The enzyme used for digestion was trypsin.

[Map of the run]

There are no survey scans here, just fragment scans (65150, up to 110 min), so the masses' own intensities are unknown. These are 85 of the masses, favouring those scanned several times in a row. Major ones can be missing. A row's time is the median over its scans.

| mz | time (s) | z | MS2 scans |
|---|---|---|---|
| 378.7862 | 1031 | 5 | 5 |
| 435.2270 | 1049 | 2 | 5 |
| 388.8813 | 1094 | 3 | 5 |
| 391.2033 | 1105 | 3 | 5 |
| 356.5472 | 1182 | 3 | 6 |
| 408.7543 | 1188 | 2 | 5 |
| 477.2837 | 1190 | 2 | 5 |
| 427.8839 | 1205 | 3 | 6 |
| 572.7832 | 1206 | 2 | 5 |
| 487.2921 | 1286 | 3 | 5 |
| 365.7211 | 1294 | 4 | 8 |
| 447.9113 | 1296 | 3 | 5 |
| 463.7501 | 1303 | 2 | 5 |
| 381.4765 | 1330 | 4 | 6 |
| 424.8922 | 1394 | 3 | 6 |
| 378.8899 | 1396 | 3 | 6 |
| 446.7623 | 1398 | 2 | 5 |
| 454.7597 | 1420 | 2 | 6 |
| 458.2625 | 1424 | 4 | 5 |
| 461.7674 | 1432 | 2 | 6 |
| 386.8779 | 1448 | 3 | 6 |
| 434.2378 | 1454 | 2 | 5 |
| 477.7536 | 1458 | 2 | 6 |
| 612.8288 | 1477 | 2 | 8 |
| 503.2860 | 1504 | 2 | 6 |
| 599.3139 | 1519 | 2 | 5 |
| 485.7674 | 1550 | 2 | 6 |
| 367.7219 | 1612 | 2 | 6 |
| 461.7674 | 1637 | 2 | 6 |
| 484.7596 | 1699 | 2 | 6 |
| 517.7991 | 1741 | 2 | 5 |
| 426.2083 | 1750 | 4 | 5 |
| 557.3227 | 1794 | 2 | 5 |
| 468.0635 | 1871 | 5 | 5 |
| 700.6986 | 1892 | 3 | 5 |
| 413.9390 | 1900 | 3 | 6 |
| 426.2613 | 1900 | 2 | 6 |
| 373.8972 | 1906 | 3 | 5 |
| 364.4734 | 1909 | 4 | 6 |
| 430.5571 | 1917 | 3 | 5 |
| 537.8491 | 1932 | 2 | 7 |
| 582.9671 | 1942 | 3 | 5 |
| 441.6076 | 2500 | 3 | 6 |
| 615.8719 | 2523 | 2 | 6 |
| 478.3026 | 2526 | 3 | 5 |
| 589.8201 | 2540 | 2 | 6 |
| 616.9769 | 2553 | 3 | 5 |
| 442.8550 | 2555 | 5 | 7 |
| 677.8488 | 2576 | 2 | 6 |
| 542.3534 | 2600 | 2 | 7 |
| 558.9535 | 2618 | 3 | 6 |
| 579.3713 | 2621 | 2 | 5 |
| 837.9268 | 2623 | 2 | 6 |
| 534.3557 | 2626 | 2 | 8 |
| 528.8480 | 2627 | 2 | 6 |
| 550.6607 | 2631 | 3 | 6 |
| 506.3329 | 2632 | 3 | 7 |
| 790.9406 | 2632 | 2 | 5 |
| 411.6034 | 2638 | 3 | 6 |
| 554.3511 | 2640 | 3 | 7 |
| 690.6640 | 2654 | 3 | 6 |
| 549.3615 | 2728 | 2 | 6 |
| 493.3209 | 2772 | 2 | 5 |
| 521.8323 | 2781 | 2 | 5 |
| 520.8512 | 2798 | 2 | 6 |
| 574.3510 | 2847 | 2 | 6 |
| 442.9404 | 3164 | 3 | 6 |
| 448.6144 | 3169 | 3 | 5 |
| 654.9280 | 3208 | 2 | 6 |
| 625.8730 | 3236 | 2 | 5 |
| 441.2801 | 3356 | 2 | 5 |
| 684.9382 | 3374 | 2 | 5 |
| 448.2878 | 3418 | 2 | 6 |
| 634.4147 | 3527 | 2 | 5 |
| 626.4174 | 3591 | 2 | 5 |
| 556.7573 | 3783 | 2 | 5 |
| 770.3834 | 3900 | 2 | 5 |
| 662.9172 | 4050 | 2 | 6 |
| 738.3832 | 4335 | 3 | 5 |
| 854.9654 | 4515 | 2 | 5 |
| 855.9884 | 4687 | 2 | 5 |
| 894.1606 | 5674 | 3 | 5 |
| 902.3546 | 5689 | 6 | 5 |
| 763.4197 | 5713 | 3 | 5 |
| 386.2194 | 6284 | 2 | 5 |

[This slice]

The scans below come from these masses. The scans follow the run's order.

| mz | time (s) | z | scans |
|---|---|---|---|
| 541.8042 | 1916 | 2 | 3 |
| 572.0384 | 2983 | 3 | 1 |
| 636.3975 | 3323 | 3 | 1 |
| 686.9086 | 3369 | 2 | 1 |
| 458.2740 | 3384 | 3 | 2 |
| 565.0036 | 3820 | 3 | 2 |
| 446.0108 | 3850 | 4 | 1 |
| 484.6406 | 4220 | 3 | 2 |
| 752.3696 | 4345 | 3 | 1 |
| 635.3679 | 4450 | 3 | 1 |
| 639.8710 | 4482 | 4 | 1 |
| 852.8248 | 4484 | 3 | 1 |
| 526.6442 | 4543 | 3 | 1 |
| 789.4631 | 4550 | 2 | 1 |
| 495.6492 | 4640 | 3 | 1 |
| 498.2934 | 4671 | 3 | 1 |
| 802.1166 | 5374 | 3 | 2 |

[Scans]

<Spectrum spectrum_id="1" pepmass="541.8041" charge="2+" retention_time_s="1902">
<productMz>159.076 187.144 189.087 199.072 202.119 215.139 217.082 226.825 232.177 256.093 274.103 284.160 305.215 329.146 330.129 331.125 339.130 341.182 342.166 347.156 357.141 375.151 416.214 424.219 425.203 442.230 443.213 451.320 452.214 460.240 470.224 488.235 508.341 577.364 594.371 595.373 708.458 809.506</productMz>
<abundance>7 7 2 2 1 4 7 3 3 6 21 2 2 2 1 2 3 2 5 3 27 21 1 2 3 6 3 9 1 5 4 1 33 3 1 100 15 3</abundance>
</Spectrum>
Ranked matches:
1. TGDTISGK[+304.2071] (firm)
Peak assignments:
y3: 595.373
y2: 508.341
b4-H2O: 357.141
b3: 274.103
b4: 375.151
y4: 708.458
y1: 451.320
internal-TI-CO: 187.144
internal-DT: 217.082
b2: 159.076
b3-H2O: 256.093
a5: 460.240
internal-TI: 215.139
b5-H2O: 470.224
y5: 809.506
y3-H2O: 577.364
a4: 347.156
cleaved tag: 305.215
internal-DT-H2O: 199.072
internal-DT-CO: 189.087
b5: 488.235

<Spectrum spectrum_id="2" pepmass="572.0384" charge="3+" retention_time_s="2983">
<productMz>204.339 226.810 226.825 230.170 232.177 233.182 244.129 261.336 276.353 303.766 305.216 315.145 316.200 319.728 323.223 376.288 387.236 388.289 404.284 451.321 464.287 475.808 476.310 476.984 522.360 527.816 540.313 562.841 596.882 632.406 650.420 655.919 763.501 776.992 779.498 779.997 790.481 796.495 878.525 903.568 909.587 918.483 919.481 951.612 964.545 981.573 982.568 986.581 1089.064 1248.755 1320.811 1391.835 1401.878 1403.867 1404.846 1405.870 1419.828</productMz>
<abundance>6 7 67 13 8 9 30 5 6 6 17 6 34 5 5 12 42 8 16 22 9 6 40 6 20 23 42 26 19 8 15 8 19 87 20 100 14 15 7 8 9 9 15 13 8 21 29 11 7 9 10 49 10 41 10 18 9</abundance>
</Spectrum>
Ranked matches:
1. [+304.2071]-VK[+304.2071]DIQAK[+304.2071] (firm)
Peak assignments:
b3^2: 476.310
y1: 451.321
y2: 522.360
b5^2: 596.882
y4: 763.501
cleaved tag: 305.216
b1: 404.284
y3: 650.420
b3: 951.612
a1: 376.288
y6^2: 655.919
b6^2: 632.406
y5: 878.525

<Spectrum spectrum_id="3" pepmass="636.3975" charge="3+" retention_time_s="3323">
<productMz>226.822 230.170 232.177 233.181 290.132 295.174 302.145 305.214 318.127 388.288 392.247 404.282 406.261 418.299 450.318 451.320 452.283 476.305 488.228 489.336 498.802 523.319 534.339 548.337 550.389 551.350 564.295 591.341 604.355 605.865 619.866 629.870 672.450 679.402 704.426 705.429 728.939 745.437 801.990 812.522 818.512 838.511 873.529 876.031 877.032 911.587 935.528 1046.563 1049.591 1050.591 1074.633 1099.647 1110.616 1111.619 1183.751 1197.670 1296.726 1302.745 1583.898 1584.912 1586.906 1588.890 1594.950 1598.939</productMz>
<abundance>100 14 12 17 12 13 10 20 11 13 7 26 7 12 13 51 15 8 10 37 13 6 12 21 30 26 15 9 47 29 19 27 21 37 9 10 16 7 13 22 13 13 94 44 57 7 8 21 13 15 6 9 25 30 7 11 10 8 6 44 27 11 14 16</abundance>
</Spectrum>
Ranked matches:
1. [+304.2071]-SGDK[+304.2071]VYVVK[+304.2071] (firm)
Peak assignments:
y1: 451.320
b7^2: 679.402
y2: 550.389
b6^2: 629.870
y4: 812.522
b5^2: 548.337
y6^2: 672.450
cleaved tag: 305.214
b8^2: 728.939
b3: 564.295
b4^2: 498.802
internal-GDK[+304.2071]V: 704.426
b1: 392.247
y5: 911.587

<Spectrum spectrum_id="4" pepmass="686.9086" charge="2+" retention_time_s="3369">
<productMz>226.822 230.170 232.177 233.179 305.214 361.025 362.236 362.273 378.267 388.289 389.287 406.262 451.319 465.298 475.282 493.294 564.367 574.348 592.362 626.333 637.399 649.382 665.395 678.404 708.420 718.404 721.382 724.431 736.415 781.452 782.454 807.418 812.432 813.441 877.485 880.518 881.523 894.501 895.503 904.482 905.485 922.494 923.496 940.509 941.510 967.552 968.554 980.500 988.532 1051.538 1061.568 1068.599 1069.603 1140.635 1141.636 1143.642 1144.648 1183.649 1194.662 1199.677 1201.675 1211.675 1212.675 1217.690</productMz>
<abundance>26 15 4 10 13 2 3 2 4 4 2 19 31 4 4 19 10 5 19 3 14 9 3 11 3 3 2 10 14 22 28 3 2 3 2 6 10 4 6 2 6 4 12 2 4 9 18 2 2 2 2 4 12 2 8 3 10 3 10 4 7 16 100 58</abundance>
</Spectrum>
Ranked matches:
1. [+304.2071]-TSVGSWK[+304.2071] (firm)
Peak assignments:
y1: 451.319
y4: 781.452
b3: 592.362
b1: 406.262
b2: 493.294
y2: 637.399
b5: 736.415
cleaved tag: 305.214
a3: 564.367
y3: 724.431
y6: 967.552
b4: 649.382
y5: 880.518
b3-H2O: 574.348
b6: 922.494
a1: 378.267
a6: 894.501
a2: 465.298
b2-H2O: 475.282
b5-H2O: 718.404
a5: 708.420
b6-H2O: 904.482

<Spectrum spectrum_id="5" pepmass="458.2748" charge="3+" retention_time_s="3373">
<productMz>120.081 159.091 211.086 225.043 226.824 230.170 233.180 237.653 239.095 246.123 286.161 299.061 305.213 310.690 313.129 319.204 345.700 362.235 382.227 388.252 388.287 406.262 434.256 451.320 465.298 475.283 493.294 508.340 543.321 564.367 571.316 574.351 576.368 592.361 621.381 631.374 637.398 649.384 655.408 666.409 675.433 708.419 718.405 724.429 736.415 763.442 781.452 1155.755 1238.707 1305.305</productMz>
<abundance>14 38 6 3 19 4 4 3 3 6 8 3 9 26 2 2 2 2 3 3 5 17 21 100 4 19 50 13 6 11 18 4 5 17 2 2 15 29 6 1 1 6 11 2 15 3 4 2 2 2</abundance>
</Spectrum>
The same neutral mass as scan 4, in a different charge state and at about the same time. Recurring here: that scan's b2, b3, b4, b5, y1, y2, y3 and y4.
Ranked matches:
1. [+304.2071]-TSVGSWK[+304.2071] (firm)
Peak assignments:
y1: 451.320
b2: 493.294
imm(W): 159.091
b4: 649.384
y2-NH3^2: 310.690
b2-H2O: 475.283
b1: 406.262
b3: 592.361
y2: 637.398
b5: 736.415
a3: 564.367
b5-H2O: 718.405
cleaved tag: 305.213
a5: 708.419
y4: 781.452
b3-H2O: 574.351
a2: 465.298
y4-H2O: 763.442
y4-H2O^2: 382.227
y2^2: 319.204
y3: 724.429
b4-H2O: 631.374

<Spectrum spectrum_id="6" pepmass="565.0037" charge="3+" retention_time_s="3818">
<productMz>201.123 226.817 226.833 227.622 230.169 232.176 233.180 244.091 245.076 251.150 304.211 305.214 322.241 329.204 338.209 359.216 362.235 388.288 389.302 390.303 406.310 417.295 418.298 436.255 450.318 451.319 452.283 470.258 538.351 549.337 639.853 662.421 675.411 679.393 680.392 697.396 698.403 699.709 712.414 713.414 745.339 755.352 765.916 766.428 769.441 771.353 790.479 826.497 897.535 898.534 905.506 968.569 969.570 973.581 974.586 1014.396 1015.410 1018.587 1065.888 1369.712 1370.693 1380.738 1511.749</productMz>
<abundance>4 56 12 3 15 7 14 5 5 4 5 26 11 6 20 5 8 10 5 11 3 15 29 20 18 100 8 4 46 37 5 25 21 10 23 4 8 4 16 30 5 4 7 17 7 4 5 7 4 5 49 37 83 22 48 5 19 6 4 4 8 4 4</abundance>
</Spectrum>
Ranked matches:
1. [+304.2071]-MLIQDIHSK[+304.2071] (firm)
Peak assignments:
y1: 451.319
b5: 905.506
y2: 538.351
b2: 549.337
cleaved tag: 305.214
b3: 662.421
y3: 675.411
y3^2: 338.209
b1: 436.255
y3-H2O^2: 329.204
b6: 1018.587
b4: 790.479
internal-LIQD: 470.258

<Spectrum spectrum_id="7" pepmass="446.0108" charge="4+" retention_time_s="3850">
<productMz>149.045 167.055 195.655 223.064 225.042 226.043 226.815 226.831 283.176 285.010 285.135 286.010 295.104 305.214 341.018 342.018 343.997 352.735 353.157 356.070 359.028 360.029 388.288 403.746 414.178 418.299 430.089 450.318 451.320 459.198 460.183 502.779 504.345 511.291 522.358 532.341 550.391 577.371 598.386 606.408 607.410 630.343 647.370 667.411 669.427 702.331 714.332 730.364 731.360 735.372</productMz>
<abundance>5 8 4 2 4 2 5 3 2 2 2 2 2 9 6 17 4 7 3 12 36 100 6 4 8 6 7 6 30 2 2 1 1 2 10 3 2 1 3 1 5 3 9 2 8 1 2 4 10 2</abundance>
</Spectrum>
Ranked matches:
1. [+304.2071]-INDLTNHFAK[+304.2071] (firm)
Peak assignments:
y1: 451.320
y2: 522.358
b3: 647.370
cleaved tag: 305.214
y3: 669.427
b1: 418.299
y4^2: 403.746
b2: 532.341
internal-TNH: 353.157
b8^2: 630.343
y6^2: 511.291
a2: 504.345
y6-NH3^2: 502.779

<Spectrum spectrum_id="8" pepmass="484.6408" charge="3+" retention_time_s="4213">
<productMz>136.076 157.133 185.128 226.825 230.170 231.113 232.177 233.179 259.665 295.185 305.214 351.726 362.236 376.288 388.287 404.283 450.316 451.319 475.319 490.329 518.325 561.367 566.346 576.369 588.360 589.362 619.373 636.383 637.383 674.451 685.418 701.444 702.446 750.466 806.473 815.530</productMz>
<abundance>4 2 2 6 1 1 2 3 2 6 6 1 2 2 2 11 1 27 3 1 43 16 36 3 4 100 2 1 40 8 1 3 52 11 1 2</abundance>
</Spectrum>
Ranked matches:
1. [+304.2071]-VNALLADK[+304.2071] (firm)
Peak assignments:
b3: 589.362
b4: 702.446
b2: 518.325
y3: 637.383
y2: 566.346
y1: 451.319
a3: 561.367
y4: 750.466
b1: 404.283
a4: 674.451
cleaved tag: 305.214
internal-AL-CO: 157.133
a1: 376.288
b5: 815.530
internal-AL: 185.128
y3-H2O: 619.373
a2: 490.329
b4-NH3: 685.418

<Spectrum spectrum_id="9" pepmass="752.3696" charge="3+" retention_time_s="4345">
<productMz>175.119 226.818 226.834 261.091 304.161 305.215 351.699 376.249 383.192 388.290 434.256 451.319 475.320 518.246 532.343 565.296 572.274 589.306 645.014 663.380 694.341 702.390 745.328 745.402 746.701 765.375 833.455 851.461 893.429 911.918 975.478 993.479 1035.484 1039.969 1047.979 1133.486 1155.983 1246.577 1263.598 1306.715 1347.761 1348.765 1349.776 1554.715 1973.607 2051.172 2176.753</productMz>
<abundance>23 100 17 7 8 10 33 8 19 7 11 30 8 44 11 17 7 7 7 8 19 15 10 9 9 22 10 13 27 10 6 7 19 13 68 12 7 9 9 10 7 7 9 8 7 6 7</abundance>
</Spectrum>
Ranked matches:
1. [+304.2071]-EMEAQVLDSMDLERER (firm)
Peak assignments:
y8^2: 518.246
y5^2: 351.699
b5: 893.429
y1: 175.119
b4: 765.375
y8: 1035.484
b3: 694.341
b2: 565.296
y5: 702.390
y9-NH3: 1133.486
b1: 434.256
cleaved tag: 305.215
y10: 1263.598
precursor-NH3^3: 746.701
y10-NH3: 1246.577
y2: 304.161
internal-ME: 261.091
y4: 589.306
y4-NH3: 572.274
b6-NH3: 975.478

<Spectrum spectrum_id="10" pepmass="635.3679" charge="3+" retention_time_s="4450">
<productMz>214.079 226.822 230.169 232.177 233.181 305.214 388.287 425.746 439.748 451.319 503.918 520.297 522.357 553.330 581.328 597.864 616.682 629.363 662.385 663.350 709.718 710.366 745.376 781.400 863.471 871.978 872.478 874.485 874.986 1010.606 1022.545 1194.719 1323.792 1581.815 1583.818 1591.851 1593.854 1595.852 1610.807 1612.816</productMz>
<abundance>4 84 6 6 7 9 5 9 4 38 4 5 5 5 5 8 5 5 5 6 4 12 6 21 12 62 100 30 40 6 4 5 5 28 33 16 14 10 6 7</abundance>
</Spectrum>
Ranked matches:
1. [+304.2071]-FEEAIQQFK[+304.2071]R (good)
Peak assignments:
b4: 781.400
b3: 710.366
cleaved tag: 305.214
y7^2: 597.864
y5: 1010.606
y7: 1194.719
precursor-H2O^3: 629.363
y8^2: 662.385
b2: 581.328
y8: 1323.792
a2: 553.330
b6: 1022.545

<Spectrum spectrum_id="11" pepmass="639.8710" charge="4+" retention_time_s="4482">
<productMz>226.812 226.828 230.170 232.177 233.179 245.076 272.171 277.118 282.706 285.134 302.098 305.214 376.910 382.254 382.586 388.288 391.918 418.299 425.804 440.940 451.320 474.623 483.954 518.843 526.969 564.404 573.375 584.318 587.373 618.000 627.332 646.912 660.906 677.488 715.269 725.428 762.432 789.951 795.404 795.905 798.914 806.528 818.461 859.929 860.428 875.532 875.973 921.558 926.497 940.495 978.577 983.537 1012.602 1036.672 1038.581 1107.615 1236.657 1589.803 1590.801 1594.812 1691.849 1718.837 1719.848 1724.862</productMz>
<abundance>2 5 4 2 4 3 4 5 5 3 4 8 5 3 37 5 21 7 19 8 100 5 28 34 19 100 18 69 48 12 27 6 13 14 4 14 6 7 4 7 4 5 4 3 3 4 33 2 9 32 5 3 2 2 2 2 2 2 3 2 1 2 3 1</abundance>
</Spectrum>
Ranked matches:
1. [+304.2071]-IK[+304.2071]WHFEEGDEILK[+304.2071] (firm)
Peak assignments:
y2: 564.404
y1: 451.320
b9^3: 584.318
b4^2: 587.373
b3^2: 518.843
b9^2: 875.973
b10^2: 940.495
b6^3: 483.954
b10^3: 627.332
b4^3: 391.918
b7^3: 526.969
b2^2: 425.804
b6^2: 725.428
y3: 677.488
b5^2: 660.906
b5^3: 440.940
cleaved tag: 305.214
b1: 418.299
b7^2: 789.951
y4: 806.528
y6: 978.577
internal-FE: 277.118
y2^2: 282.706
b8^2: 818.461
internal-EGD: 302.098
internal-DE: 245.076
internal-HF: 285.134
y7: 1107.615
y5: 921.558
y8: 1236.657
b3: 1036.672

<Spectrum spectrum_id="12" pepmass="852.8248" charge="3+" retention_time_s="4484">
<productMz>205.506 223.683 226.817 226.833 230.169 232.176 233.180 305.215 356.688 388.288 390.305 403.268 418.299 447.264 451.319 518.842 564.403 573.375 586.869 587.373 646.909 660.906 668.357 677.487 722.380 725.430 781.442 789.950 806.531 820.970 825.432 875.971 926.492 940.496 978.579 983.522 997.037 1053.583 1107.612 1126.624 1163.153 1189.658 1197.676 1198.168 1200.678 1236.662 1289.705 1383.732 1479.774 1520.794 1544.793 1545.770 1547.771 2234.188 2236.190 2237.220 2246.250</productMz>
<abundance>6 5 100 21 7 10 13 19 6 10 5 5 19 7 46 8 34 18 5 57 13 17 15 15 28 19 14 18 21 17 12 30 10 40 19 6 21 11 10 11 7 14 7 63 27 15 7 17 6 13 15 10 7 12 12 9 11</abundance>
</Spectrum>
Same neutral mass as scan 11, in a different charge state and at about the same time. Recurring here: that scan's b10^2, y1, y2, y3, y4, y6, y7 and y8.
Ranked matches:
1. [+304.2071]-IK[+304.2071]WHFEEGDEILK[+304.2071] (firm)
Peak assignments:
b4^2: 587.373
y1: 451.319
b10^2: 940.496
y2: 564.403
b9^2: 875.971
b11^2: 997.037
y4: 806.531
b6^2: 725.430
y6: 978.579
cleaved tag: 305.215
b1: 418.299
b7^2: 789.950
y9: 1383.732
b5^2: 660.906
y3: 677.487
y8: 1236.662
b7-NH3^2: 781.442
y10: 1520.794
b12^2: 1053.583
y7: 1107.612
b3^2: 518.842
a1: 390.305

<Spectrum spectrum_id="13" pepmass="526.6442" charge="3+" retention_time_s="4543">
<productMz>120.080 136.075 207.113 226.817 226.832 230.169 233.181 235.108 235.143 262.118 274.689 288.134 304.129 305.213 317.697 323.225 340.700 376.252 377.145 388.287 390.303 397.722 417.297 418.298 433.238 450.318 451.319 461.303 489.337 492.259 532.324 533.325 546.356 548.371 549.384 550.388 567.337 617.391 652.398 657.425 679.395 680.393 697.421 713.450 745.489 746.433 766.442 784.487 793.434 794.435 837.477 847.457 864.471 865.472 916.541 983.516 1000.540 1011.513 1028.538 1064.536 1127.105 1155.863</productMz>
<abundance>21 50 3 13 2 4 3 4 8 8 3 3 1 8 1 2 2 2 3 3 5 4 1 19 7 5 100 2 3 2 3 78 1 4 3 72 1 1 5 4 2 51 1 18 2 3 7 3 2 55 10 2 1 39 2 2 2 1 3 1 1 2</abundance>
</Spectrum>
Ranked matches:
1. [+304.2071]-IDFNAYVK[+304.2071] (firm)
Peak assignments:
y1: 451.319
b2: 533.325
y2: 550.388
b4: 794.435
b3: 680.393
imm(Y): 136.075
b5: 865.472
imm(F): 120.080
b1: 418.298
y3: 713.450
a5: 837.477
cleaved tag: 305.213
internal-FN: 262.118
a4: 766.442
a3: 652.398
a1: 390.303
internal-AY: 235.108
internal-AY-CO: 207.113
b6: 1028.538
y4: 784.487
internal-DFN: 377.145
a6: 1000.540
b5-H2O: 847.457
b6-NH3: 1011.513

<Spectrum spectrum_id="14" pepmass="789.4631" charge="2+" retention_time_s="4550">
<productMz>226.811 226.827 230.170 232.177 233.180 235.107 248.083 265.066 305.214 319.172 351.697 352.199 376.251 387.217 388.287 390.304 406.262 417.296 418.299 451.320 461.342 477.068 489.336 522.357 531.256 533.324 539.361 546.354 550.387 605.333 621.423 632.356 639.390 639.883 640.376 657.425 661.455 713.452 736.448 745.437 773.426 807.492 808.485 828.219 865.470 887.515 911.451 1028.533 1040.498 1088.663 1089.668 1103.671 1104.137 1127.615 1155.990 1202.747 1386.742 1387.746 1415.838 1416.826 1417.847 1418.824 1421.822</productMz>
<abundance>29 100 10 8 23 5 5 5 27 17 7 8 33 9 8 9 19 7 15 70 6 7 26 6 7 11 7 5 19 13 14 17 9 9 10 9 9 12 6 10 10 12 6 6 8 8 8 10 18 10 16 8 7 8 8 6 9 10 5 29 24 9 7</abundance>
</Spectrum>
The same neutral mass as scan 13, at another charge and at about the same time. Shared peaks include scan 13's b1, b2, b5, b6, y1, y2 and y3.
Ranked matches:
1. [+304.2071]-IDFNAYVK[+304.2071] (good)
Peak assignments:
y1: 451.320
cleaved tag: 305.214
y2: 550.387
b1: 418.299
y3: 713.452
b2: 533.324
b6: 1028.533
a1: 390.304
b7: 1127.615
b5: 865.470

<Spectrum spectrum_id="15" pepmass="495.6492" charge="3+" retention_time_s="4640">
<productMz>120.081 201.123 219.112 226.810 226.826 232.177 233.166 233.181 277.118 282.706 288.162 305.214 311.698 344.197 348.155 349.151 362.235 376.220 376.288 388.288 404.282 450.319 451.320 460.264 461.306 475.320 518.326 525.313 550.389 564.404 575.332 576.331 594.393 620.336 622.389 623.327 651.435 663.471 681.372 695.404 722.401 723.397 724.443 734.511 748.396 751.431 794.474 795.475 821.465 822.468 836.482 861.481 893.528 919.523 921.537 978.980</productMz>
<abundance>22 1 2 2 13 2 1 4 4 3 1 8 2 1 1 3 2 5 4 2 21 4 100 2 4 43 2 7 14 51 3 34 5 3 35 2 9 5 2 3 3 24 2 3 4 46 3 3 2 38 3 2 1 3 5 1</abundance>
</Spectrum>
Ranked matches:
1. [+304.2071]-VAFQ[+0.9840]AVIK[+304.2071] (firm)
Peak assignments:
y1: 451.320
y2: 564.404
b4: 751.431
b2: 475.320
b5: 822.468
b3: 622.389
imm(F): 120.081
b1: 404.282
cleaved tag: 305.214
y3: 663.471
a3: 594.393
b6: 921.537
internal-FQ[+0.9840]: 277.118
a1: 376.288
y2^2: 282.706
a5: 794.474
y4: 734.511
internal-AF: 219.112
internal-AFQ[+0.9840]: 348.155

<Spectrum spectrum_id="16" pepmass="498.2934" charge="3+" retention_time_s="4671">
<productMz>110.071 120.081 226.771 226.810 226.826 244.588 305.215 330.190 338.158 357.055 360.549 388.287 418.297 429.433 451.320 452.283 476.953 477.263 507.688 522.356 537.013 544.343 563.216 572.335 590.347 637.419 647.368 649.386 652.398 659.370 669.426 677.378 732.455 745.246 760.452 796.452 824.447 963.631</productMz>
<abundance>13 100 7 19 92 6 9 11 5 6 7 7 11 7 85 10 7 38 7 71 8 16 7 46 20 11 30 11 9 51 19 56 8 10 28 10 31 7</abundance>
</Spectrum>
Ranked matches:
1. [+304.2071]-GDLSFFAK[+304.2071] (firm)
Peak assignments:
imm(F): 120.081
y1: 451.320
y2: 522.356
b4: 677.378
b4-H2O: 659.370
b3-H2O: 572.335
b2: 477.263
b5: 824.447
b3: 590.347
y3: 669.426
a4: 649.386
a5: 796.452
cleaved tag: 305.215
y3-NH3: 652.398

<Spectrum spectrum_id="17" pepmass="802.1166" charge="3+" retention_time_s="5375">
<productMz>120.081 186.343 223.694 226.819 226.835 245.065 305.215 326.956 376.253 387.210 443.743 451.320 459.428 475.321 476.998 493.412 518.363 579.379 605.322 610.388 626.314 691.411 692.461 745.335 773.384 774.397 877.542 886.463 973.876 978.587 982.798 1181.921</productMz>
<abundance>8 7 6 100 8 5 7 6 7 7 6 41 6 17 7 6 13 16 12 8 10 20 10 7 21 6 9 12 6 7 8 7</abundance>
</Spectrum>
Ranked matches:
1. [+304.2071]-AVC[+47.9847]FLLIDAQTGQIQK[+304.2071] (good)
Peak assignments:
y1: 451.320
b4: 773.384
b2: 475.321
y2: 579.379
b5: 886.463
b3: 626.314
y3: 692.461
y5: 877.542
imm(F): 120.081
b1: 376.253
cleaved tag: 305.215
y6: 978.587

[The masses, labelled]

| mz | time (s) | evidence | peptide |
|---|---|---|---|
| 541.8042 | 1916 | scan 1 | TGDTISGK[+304.2071] |
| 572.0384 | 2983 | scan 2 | [+304.2071]-VK[+304.2071]DIQAK[+304.2071] |
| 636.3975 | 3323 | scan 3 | [+304.2071]-SGDK[+304.2071]VYVVK[+304.2071] |
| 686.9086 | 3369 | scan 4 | [+304.2071]-TSVGSWK[+304.2071] |
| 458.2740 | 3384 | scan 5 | [+304.2071]-TSVGSWK[+304.2071] |
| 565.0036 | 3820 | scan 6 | [+304.2071]-MLIQDIHSK[+304.2071] |
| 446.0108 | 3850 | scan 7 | [+304.2071]-INDLTNHFAK[+304.2071] |
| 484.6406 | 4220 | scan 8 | [+304.2071]-VNALLADK[+304.2071] |
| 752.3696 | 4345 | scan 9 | [+304.2071]-EMEAQVLDSMDLERER |
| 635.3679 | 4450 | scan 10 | [+304.2071]-FEEAIQQFK[+304.2071]R |
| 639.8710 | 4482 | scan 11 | [+304.2071]-IK[+304.2071]WHFEEGDEILK[+304.2071] |
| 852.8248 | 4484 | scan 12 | [+304.2071]-IK[+304.2071]WHFEEGDEILK[+304.2071] |
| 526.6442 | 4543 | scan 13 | [+304.2071]-IDFNAYVK[+304.2071] |
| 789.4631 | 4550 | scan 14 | [+304.2071]-IDFNAYVK[+304.2071] |
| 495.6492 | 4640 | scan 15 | [+304.2071]-VAFQ[+0.9840]AVIK[+304.2071] |
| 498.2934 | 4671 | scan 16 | [+304.2071]-GDLSFFAK[+304.2071] |
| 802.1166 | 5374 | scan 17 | [+304.2071]-AVC[+47.9847]FLLIDAQTGQIQK[+304.2071] |